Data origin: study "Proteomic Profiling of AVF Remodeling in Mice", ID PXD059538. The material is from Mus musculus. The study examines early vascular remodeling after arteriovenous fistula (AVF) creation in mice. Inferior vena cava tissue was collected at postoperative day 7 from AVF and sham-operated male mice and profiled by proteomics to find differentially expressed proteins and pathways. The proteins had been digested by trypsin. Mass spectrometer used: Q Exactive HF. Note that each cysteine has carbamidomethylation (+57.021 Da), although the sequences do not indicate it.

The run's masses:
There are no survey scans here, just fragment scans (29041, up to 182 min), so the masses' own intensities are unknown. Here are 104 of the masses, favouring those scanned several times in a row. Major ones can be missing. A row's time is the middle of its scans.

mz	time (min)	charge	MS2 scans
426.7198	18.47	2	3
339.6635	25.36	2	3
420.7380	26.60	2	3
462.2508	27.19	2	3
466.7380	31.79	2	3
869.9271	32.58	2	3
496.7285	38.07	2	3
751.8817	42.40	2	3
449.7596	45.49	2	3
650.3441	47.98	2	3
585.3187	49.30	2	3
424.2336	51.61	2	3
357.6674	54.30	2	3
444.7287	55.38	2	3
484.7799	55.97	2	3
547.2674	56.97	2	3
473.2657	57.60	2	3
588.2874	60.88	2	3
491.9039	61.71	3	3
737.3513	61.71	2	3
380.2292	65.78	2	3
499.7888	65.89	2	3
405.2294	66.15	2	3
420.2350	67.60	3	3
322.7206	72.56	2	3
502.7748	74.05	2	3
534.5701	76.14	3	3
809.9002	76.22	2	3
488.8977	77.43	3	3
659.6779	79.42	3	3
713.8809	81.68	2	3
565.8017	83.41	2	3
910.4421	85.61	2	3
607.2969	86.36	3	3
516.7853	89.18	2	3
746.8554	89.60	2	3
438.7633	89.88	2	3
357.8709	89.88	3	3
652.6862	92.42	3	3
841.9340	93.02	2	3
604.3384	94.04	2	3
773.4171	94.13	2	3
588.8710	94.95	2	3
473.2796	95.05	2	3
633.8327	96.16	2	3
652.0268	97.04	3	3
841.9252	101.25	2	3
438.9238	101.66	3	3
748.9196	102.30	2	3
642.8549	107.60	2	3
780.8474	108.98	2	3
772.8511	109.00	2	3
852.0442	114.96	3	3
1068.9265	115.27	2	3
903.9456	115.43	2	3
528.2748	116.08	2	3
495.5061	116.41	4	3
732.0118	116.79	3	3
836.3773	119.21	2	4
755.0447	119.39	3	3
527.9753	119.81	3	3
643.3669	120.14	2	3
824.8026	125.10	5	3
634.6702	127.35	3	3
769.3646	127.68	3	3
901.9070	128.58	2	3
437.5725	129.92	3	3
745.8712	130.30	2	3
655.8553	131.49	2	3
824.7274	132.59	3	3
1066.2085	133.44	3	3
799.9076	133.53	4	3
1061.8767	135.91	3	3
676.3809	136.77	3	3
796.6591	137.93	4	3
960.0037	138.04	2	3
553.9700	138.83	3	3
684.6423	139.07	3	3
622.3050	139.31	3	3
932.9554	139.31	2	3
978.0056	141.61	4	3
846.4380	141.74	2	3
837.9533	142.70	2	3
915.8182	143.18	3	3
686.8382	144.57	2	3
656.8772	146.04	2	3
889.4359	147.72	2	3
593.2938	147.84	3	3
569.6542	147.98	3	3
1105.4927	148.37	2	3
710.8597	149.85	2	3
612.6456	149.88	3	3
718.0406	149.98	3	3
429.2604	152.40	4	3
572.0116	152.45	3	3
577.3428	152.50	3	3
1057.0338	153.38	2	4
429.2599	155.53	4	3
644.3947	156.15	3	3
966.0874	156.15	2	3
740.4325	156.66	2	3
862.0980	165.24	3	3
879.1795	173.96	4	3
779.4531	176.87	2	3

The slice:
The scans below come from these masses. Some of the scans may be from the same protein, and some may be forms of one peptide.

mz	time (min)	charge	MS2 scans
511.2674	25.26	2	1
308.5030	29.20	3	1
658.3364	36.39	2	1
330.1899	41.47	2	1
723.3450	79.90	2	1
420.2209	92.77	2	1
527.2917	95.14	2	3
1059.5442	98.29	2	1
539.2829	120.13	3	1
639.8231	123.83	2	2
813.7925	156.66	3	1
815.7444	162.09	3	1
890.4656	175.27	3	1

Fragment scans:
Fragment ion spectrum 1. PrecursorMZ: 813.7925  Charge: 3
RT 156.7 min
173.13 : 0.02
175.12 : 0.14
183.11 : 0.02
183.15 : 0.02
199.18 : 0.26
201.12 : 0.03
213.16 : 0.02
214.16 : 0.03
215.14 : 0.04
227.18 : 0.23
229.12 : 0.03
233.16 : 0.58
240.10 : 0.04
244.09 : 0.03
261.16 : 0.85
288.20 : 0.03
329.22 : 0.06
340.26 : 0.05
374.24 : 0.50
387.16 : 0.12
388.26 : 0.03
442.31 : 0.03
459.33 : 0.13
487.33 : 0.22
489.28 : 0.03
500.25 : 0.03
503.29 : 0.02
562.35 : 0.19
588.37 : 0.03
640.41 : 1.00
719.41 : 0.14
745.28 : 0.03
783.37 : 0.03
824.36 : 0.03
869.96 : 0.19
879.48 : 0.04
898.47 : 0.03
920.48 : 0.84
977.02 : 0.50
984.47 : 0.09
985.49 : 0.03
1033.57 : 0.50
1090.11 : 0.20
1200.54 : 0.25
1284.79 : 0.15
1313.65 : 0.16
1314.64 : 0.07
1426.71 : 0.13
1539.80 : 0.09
ID: FLILITDGEAQDIVRDPAIALR
Certainty: 45%
Close rivals: FLILITDGEAQDIVRDPALALR [45%]
Protein: Collagen alpha-6(VI) chain (Col6a6, Q8C6K9)
Peak annotations, assuming the first: 640.41 is y6; 261.16 is b2; 920.48 is y17^2; 233.16 is a2; 977.02 is y18^2; 374.24 is b3; 1033.57 is y19^2; 199.18 is int LI-28; 227.18 is int LI; 487.33 is b4; 1090.11 is y20^2; 869.96 is y16^2; 562.35 is y10^2; 175.12 is y1; 719.41 is y13^2; 459.33 is a4; 340.26 is int LIL; 215.14 is int IT; 288.20 is y2; 229.12 is int DI; 244.09 is int QD; 201.12 is int DI-28; 213.16 is int IV

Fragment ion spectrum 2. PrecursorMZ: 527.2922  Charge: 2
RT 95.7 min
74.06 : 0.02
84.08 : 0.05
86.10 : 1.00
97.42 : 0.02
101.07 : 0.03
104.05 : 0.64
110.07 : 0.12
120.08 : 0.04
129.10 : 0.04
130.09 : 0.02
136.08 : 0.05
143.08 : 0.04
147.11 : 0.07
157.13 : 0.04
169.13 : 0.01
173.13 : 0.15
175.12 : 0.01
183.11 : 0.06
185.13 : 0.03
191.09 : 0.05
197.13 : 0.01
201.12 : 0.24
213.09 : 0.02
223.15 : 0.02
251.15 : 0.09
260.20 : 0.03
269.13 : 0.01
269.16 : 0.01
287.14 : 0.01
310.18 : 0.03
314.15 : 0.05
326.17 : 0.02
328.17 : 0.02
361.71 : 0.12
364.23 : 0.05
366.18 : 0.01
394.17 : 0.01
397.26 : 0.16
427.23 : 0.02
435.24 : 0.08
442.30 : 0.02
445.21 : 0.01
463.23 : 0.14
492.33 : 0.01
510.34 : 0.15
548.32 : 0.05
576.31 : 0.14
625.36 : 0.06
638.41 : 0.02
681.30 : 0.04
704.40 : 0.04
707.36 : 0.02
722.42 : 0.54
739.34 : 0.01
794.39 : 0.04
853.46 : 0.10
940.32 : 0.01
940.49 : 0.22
ID: ISMPDLHLK
Certainty: 99%
Close rivals: nothing close
Protein: AHNAK nucleoprotein (Ahnak, E9Q616)
Peak annotations: 86.10 is L/I immonium; 104.05 is M immonium; 722.42 is y6; 201.12 is b2; 940.49 is y8; 397.26 is y3; 510.34 is y4; 173.13 is a2; 576.31 is int PDLHL; 463.23 is int PDLH; 361.71 is y6^2; 110.07 is H immonium; 853.46 is y7; 251.15 is int LH; 147.11 is y1; 625.36 is y5; 183.11 is b2-18; 364.23 is int LHL; 314.15 is b3-18; 84.08 is K-17 immonium; 129.10 is y1-18; 794.39 is b7; 704.40 is y6-18; 260.20 is y2; 427.23 is y7^2; 223.15 is int LH-28; 130.09 is y1-17; 326.17 is int PDL; 213.09 is int PD; 366.18 is int DLH; 492.33 is y4-18

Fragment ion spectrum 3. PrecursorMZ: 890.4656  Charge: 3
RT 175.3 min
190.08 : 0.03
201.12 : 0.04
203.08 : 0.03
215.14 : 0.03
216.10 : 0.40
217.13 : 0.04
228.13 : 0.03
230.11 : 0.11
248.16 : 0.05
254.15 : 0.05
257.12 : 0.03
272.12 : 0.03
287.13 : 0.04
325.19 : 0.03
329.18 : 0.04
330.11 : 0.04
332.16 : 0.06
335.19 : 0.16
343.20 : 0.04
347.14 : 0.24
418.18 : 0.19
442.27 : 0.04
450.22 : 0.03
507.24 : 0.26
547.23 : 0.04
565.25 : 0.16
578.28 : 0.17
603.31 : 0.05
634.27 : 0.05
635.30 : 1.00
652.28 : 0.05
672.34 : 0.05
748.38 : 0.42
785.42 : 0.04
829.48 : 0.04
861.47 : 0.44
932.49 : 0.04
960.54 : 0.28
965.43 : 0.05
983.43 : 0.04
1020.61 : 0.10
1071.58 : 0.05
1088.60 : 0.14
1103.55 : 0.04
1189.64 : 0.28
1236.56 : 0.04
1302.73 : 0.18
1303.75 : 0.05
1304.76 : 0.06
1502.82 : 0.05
ID: TNMAFSPFSIASLLTQVLLGAGDSTK
Certainty: 99%
Close rivals: nothing close
Protein: Plasma protease C1 inhibitor (Serping1, P97290)
Peak annotations: 635.30 is y7; 861.47 is y9; 748.38 is y8; 216.10 is b2; 960.54 is y10; 1189.64 is y12; 507.24 is y5; 347.14 is b3; 418.18 is b4; 1302.73 is y13; 578.28 is y6; 565.25 is b5; 335.19 is y3; 1088.60 is y11; 230.11 is int TQ; 332.16 is int FSP; 1071.58 is y11-17; 652.28 is b6; 603.31 is int PFSIAS; 248.16 is y2; 634.27 is b6-18; 1236.56 is b12-18; 201.12 is int SI; 547.23 is b5-18; 983.43 is b9; 442.27 is int LTQV; 343.20 is int LTQ; 329.18 is int TQV; 330.11 is b3-17; 450.22 is y4; 325.19 is int LTQ-18; 215.14 is int LT; 203.08 is int MA; 228.13 is int QV

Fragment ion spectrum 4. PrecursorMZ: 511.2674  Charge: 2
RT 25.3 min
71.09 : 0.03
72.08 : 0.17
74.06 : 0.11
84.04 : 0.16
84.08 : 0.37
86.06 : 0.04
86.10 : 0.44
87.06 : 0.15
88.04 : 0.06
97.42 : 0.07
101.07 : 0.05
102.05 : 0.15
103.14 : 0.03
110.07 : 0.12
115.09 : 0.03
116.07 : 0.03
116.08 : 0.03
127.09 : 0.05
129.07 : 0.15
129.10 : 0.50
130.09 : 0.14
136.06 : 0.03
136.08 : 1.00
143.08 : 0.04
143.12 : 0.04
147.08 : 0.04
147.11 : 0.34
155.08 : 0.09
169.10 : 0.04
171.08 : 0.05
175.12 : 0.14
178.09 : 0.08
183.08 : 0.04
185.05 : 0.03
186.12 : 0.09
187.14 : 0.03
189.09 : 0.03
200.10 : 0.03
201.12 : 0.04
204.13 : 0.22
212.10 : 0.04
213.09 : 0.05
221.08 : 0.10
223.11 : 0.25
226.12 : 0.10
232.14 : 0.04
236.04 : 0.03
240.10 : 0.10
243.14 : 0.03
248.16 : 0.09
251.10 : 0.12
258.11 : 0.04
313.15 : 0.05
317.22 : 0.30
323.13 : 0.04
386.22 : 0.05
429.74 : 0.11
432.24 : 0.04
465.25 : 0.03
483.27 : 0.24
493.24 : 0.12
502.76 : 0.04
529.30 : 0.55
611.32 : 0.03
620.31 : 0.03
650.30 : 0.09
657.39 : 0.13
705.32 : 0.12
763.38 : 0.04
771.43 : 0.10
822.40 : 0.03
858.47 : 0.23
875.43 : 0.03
ID: YSNKPDLGK
Certainty: 99%
Close rivals: nothing close
Protein: Collagen alpha-6(VI) chain (Col6a6, Q8C6K9)
Peak annotations: 136.08 is Y immonium; 529.30 is y5; 129.10 is y1-18; 86.10 is L/I immonium; 84.08 is K-17 immonium; 147.11 is y1; 317.22 is y3; 223.11 is a2; 858.47 is y8; 204.13 is y2; 87.06 is N immonium; 130.09 is y1-17; 657.39 is y6; 493.24 is b4; 251.10 is b2; 705.32 is b6; 429.74 is y8^2; 771.43 is y7; 186.12 is y2-18; 88.04 is D immonium; 386.22 is y7^2; 213.09 is int PD; 432.24 is y4; 502.76 is precursor-17^2; 875.43 is b8; 243.14 is int NK

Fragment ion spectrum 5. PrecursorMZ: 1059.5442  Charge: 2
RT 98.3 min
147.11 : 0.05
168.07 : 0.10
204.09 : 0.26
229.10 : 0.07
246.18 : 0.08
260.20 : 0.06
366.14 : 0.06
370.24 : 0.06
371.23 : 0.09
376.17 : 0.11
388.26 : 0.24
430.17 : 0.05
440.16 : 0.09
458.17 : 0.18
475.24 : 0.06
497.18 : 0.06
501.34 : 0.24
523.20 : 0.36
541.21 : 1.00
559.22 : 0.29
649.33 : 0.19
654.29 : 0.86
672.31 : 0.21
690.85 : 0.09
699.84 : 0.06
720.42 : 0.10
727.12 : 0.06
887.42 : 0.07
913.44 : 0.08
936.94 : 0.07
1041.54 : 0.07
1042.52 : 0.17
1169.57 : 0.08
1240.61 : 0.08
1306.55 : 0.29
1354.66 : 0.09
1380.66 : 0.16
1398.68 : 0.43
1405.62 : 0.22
ID: RGHVFEESQVAGTPMFVVK
Certainty: 90%
Close rivals: nothing close
Protein: Elongation factor 2 (Eef2, P58252)
Peak annotations: 1398.68 is b13; 1380.66 is b13-18; 376.17 is int PMF; 720.42 is y6; 1169.57 is b10; 1240.61 is b11; 246.18 is y2; 887.42 is b16^2; 475.24 is int PMFV; 699.84 is b13^2; 147.11 is y1

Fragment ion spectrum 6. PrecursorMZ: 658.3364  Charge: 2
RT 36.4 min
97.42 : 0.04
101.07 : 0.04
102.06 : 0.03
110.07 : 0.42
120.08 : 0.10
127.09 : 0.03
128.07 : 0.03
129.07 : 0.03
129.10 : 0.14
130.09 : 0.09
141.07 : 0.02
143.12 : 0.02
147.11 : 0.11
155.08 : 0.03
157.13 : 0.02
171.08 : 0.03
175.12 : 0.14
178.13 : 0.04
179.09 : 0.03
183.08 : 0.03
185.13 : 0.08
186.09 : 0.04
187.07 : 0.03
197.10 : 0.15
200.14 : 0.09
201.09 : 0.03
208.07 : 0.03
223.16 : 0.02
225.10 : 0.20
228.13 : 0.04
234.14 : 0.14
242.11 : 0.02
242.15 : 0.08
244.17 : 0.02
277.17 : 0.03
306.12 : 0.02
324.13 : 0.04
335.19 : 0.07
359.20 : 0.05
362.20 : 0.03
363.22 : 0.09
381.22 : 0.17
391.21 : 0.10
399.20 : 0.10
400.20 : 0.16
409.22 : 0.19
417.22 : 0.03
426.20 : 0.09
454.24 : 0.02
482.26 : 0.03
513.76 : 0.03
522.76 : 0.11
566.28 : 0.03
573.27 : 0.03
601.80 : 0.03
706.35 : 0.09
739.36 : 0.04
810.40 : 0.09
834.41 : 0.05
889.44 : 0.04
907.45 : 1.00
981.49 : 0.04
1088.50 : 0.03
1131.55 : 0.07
ID: IASHPAEQFTSK
Certainty: 99%
Close rivals: nothing close
Protein: Collagen alpha-6(VI) chain (Col6a6, Q8C6K9)
Peak annotations: 907.45 is y8; 110.07 is H immonium; 225.10 is int SH; 409.22 is b4; 381.22 is a4; 197.10 is int SH-28; 129.10 is y1-18; 234.14 is y2; 147.11 is y1; 522.76 is y9^2; 120.08 is F immonium; 391.21 is b4-18; 810.40 is y7; 706.35 is b7; 130.09 is y1-17; 426.20 is int PAEQ; 185.13 is b2; 335.19 is y3; 1131.55 is y10; 834.41 is b8; 889.44 is y8-18; 981.49 is b9; 739.36 is y6; 101.07 is Q immonium; 513.76 is y9-18^2; 601.80 is y11^2; 482.26 is y4; 102.06 is E immonium; 566.28 is y10^2; 183.08 is int AE-18; 573.27 is int PAEQF; 201.09 is int AE; 454.24 is y8^2; 244.17 is a3; 157.13 is a2

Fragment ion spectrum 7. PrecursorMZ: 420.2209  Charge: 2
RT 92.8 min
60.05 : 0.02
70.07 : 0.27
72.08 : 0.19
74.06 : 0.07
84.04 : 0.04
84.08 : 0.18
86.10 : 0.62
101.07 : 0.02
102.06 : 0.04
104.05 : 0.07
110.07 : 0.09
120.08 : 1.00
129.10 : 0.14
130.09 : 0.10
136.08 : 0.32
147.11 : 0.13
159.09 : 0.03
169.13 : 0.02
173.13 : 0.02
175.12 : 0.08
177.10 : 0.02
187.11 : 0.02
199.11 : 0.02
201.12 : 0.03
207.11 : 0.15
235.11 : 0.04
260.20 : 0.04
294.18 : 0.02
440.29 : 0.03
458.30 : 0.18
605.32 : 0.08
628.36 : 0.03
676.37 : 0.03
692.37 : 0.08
ID: FSM[Oxidation]PTLK
Certainty: 99%
Close rivals: nothing close
Protein: AHNAK nucleoprotein (Ahnak, E9Q616)
Peak annotations: 120.08 is F immonium; 86.10 is L/I immonium; 70.07 is P immonium; 84.08 is K-17 immonium; 458.30 is y4; 207.11 is a2; 129.10 is y1-18; 147.11 is y1; 130.09 is y1-17; 692.37 is y6; 605.32 is y5; 104.05 is M immonium; 74.06 is T immonium; 260.20 is y2; 235.11 is b2; 440.29 is y4-18; 628.36 is y6-64; 60.05 is S immonium; 199.11 is int PT

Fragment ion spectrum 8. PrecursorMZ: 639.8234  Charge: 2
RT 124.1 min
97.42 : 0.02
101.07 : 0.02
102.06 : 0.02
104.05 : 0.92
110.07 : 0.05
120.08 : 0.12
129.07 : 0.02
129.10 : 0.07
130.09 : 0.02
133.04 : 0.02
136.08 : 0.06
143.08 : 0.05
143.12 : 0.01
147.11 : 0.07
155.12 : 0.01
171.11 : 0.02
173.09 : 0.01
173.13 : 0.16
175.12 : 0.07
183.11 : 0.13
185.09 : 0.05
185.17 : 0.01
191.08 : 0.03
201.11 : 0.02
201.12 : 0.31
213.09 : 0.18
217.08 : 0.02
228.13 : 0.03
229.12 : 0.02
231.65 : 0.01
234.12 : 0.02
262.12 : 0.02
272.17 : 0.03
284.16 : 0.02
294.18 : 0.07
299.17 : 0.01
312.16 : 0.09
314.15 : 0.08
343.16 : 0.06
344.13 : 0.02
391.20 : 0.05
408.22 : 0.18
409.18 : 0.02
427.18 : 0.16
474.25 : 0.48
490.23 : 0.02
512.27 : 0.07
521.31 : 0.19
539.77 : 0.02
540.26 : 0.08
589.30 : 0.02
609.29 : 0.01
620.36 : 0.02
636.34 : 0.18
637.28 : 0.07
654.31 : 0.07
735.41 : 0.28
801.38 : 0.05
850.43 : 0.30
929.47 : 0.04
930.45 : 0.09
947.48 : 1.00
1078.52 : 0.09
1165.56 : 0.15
ID: ISMPDVDLNFK
Certainty: 99%
Close rivals: nothing close
Protein: AHNAK nucleoprotein (Ahnak, E9Q616)
Peak annotations: 947.48 is y8; 104.05 is M immonium; 474.25 is y8^2; 201.12 is b2; 850.43 is y7; 735.41 is y6; 521.31 is y4; 636.34 is y5; 408.22 is y3; 213.09 is int PD; 427.18 is int PDVD; 173.13 is a2; 1165.56 is y10; 183.11 is b2-18; 120.08 is F immonium; 312.16 is int PDV; 1078.52 is y9; 930.45 is y8-17; 314.15 is b3-18; 540.26 is int PDVDL; 294.18 is y2; 129.10 is y1-18; 654.31 is int PDVDLN; 147.11 is y1; 343.16 is int DLN; 185.09 is int PD-28; 391.20 is y3-17; 929.47 is y8-18; 228.13 is int LN; 130.09 is y1-17; 539.77 is y9^2; 262.12 is int NF; 490.23 is int DLNF; 344.13 is int MPD; 234.12 is int NF-28; 229.12 is int DL

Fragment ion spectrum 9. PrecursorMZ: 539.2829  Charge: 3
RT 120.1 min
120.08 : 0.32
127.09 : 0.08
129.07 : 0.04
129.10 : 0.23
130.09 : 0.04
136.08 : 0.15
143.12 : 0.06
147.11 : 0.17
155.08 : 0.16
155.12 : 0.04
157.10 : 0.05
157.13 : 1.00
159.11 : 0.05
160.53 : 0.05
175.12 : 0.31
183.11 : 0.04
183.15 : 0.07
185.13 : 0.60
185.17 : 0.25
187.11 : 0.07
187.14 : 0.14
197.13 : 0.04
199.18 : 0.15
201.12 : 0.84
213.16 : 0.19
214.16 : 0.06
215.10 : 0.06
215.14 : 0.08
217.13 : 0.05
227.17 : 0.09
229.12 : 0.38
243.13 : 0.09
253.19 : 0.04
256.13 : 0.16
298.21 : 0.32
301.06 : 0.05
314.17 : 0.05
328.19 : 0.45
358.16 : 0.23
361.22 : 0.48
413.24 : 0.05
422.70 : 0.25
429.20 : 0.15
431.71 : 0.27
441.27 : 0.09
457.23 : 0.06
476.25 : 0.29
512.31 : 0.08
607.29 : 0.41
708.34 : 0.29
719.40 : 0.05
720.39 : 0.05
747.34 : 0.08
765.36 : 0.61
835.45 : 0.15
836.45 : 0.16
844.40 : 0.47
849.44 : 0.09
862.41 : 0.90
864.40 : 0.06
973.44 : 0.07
ID: AILVDLEPGTMDSVR
Certainty: 99%
Close rivals: nothing close
Protein: Tubulin beta-5 chain (Tubb5, P99024) (or a close relative)
Peak annotations: 157.13 is a2; 862.41 is y8; 201.12 is int DL-28; 765.36 is y7; 185.13 is b2; 361.22 is y3; 844.40 is y8-18; 328.19 is int LVD; 607.29 is y5; 229.12 is int DL; 298.21 is b3; 175.12 is y1; 708.34 is y6; 476.25 is y4; 431.71 is y8^2; 422.70 is y8-18^2; 185.17 is int LV-28; 358.16 is int DLE; 213.16 is int LV; 256.13 is int PGT; 155.08 is int PG; 199.18 is int IL-28; 441.27 is int ILVD; 243.13 is int LE; 227.17 is int IL; 512.31 is b5; 127.09 is int PG-28; 747.34 is y7-18; 215.14 is int LE-28; 187.11 is int SV; 973.44 is y9-18; 215.10 is int VD; 457.23 is int VDLE; 159.11 is int SV-28

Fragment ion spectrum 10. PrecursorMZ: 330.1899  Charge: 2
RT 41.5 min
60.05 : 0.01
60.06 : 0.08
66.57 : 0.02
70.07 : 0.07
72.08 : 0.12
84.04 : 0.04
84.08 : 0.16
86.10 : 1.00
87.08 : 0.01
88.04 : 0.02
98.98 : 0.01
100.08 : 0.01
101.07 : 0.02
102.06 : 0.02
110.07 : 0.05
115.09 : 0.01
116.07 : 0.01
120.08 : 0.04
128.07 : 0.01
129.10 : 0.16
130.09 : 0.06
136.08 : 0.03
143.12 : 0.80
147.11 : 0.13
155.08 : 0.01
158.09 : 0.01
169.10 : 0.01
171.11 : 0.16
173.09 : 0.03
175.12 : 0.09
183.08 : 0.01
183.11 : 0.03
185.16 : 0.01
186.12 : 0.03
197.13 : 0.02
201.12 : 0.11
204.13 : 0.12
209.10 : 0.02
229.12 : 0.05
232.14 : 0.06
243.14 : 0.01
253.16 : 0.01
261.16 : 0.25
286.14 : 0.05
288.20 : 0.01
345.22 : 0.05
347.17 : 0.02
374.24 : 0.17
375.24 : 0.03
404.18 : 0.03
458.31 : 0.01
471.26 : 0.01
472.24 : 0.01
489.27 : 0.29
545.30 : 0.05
ID: GLDLGGK
Certainty: 99%
Close rivals: nothing close
Protein: AHNAK nucleoprotein (Ahnak, E9Q616)
Peak annotations: 86.10 is L/I immonium; 143.12 is a2; 489.27 is y5; 261.16 is y3; 374.24 is y4; 129.10 is y1-18; 171.11 is b2; 84.08 is K-17 immonium; 147.11 is y1; 204.13 is y2; 201.12 is int LD-28; 130.09 is y1-17; 229.12 is int LD; 286.14 is b3; 186.12 is y2-18; 88.04 is D immonium; 243.14 is y3-18; 472.24 is y5-17

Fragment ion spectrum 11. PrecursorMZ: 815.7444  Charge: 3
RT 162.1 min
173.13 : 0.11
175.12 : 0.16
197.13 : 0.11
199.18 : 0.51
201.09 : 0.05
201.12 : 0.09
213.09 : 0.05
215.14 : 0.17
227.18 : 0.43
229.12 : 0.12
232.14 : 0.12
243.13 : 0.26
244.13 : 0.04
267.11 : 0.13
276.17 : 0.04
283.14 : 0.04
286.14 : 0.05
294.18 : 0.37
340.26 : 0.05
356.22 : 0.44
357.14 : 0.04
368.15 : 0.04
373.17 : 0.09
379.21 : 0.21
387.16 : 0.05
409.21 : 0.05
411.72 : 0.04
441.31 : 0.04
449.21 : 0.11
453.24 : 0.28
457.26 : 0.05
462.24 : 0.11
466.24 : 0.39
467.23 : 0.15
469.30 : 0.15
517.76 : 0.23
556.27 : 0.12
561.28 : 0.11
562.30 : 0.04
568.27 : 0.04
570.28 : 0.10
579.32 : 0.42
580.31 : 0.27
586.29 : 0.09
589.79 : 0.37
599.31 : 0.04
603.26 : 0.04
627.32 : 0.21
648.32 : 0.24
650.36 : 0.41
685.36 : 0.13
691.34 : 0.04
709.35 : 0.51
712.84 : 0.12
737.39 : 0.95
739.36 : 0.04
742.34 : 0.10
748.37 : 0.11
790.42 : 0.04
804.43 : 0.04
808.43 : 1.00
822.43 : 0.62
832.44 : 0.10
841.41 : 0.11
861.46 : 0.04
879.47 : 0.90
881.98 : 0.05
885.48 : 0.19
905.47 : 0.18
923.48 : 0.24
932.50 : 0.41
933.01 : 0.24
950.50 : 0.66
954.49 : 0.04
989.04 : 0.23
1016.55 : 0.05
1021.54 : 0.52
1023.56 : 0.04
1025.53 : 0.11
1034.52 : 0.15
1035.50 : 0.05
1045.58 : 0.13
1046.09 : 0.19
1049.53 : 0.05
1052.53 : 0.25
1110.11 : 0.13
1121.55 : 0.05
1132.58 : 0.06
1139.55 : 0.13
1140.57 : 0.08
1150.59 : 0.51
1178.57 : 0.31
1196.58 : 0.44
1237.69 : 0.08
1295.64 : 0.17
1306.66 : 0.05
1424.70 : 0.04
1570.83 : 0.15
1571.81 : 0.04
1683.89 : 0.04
ID: HETVLELTESGVEAAAASAISFGR
Certainty: 99%
Close rivals: nothing close
Protein: Plasma protease C1 inhibitor (Serping1, P97290)
Peak annotations: 808.43 is y8; 737.39 is y7; 879.47 is y9; 950.50 is y10; 822.43 is b7; 1021.54 is y11; 1150.59 is y12; 709.35 is b6; 356.22 is int LEL; 1196.58 is b11; 579.32 is y5; 932.50 is y10-18; 650.36 is y6; 466.24 is y4; 589.79 is b11-18^2; 1178.57 is b11-18; 453.24 is b8-18^2; 580.31 is b5; 243.13 is int LE; 1052.53 is b9; 648.32 is b12^2; 923.48 is b8; 517.76 is b9-18^2; 379.21 is y3; 905.47 is b8-18; 215.14 is int LT; 1295.64 is b12; 175.12 is y1; 1034.52 is b9-18; 267.11 is b2; 1139.55 is b10; 232.14 is y2; 712.84 is b13^2; 229.12 is int VE; 173.13 is int TV-28; 561.28 is b10-18^2; 449.21 is b4-18; 462.24 is b8^2; 748.37 is b14^2; 197.13 is int LT-18; 570.28 is b10^2; 373.17 is int ESGV; 201.12 is int TV; 1132.58 is y12-18; 201.09 is int EA; 1121.55 is b10-18; 286.14 is int GVE; 1306.66 is y14; 861.46 is y9-18; 244.13 is int SGV; 368.15 is b3; 804.43 is b7-18; 411.72 is b7^2; 1424.70 is b13; 691.34 is b6-18; 739.36 is b14-18^2; 562.30 is b5-18; 790.42 is y8-18

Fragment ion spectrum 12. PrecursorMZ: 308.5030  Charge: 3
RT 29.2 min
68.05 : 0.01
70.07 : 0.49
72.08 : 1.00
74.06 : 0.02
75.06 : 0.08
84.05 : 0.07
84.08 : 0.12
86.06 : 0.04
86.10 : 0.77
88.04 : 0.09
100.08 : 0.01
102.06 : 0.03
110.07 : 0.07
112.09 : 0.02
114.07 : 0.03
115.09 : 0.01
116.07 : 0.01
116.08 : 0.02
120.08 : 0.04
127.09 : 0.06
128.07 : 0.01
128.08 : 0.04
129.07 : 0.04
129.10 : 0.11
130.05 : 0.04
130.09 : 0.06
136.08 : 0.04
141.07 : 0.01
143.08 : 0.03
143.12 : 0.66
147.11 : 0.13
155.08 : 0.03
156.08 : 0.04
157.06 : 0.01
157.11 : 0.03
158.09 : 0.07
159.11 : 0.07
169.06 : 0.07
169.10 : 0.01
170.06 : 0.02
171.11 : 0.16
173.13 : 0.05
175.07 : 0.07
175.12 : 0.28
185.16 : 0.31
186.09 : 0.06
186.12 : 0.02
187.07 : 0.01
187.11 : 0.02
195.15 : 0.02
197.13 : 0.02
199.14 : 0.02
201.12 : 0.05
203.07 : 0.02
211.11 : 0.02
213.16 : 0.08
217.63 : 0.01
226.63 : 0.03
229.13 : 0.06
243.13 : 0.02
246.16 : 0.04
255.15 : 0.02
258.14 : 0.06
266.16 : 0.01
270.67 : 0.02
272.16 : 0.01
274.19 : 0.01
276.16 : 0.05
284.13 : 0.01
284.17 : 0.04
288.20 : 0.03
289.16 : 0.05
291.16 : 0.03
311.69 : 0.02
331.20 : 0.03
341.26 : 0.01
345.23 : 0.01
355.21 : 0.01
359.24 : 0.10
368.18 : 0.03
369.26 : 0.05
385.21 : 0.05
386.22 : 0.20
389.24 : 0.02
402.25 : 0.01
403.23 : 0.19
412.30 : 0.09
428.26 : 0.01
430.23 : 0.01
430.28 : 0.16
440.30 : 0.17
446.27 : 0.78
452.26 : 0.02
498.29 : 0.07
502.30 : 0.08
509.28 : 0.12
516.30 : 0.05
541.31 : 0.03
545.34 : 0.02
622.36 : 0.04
ID: DSVLGPAHK
Certainty: 99%
Close rivals: nothing close
Protein: Collagen alpha-6(VI) chain (Col6a6, Q8C6K9)
Peak annotations: 72.08 is V immonium; 86.10 is L/I immonium; 70.07 is P immonium; 147.11 is y1; 84.08 is K-17 immonium; 509.28 is y5; 129.10 is y1-18; 88.04 is a1; 175.07 is a2; 110.07 is H immonium; 130.09 is y1-17; 284.17 is y2; 622.36 is y6; 226.63 is y4^2; 452.26 is y4; 255.15 is y5^2; 74.06 is y1^2; 203.07 is b2; 311.69 is y6^2; 284.13 is b3-18; 266.16 is y2-18; 355.21 is y3

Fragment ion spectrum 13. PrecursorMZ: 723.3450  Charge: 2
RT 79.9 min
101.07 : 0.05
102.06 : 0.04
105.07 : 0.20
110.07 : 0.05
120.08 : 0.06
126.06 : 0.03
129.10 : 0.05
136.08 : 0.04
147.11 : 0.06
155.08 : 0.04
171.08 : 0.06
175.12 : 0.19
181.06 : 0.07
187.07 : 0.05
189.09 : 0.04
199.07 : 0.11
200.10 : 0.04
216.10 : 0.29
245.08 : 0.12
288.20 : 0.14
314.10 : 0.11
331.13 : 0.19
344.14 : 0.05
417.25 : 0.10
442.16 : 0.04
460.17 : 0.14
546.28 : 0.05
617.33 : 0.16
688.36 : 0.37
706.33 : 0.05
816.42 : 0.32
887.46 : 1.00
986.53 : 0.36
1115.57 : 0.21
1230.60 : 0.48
ID: SQDEVAQAAEELR
Certainty: 99%
Close rivals: nothing close
Protein: Collagen alpha-6(VI) chain (Col6a6, Q8C6K9)
Peak annotations: 887.46 is y8; 1230.60 is y11; 688.36 is y6; 986.53 is y9; 816.42 is y7; 216.10 is b2; 1115.57 is y10; 175.12 is y1; 331.13 is b3; 617.33 is y5; 288.20 is y2; 460.17 is b4; 245.08 is int DE; 199.07 is b2-17; 314.10 is b3-17; 417.25 is y3; 344.14 is int DEV; 101.07 is Q immonium; 546.28 is y4; 442.16 is b4-18; 102.06 is E immonium; 200.10 is int AQ

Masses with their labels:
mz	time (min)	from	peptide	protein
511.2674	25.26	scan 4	YSNKPDLGK	Col6a6
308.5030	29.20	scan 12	DSVLGPAHK	Col6a6
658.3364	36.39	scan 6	IASHPAEQFTSK	Col6a6
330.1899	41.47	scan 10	GLDLGGK	Ahnak
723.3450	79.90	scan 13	SQDEVAQAAEELR	Col6a6
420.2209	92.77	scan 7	FSM[Oxidation]PTLK	Ahnak
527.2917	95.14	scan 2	ISMPDLHLK	Ahnak
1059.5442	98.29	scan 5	RGHVFEESQVAGTPMFVVK	Eef2
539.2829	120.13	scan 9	AILVDLEPGTMDSVR	Tubb5 (or a close relative)
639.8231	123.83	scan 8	ISMPDVDLNFK	Ahnak
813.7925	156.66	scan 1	FLILITDGEAQDIVRDPAIALR (I or L uncertain)	Col6a6
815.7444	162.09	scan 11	HETVLELTESGVEAAAASAISFGR	Serping1
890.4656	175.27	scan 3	TNMAFSPFSIASLLTQVLLGAGDSTK	Serping1

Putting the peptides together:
- Scans 1, 4, 6, 12 and 13: 5 peptides of Collagen alpha-6(VI) chain (Col6a6, Q8C6K9). These scans cover residues 377-388, 492-500, 550-558, 724-745 and 1113-1125 of its 2265 residues.
- Scans 2, 7, 8 and 10: 4 peptides of AHNAK nucleoprotein (Ahnak, E9Q616). These scans cover residues 266-272, 1133-1139, 1320-1328 and 1893-1903 of its 5656 residues.
- Scans 3 and 11: 2 peptides of Plasma protease C1 inhibitor (Serping1, P97290). These scans cover residues 170-195 and 447-470 of its 504 residues.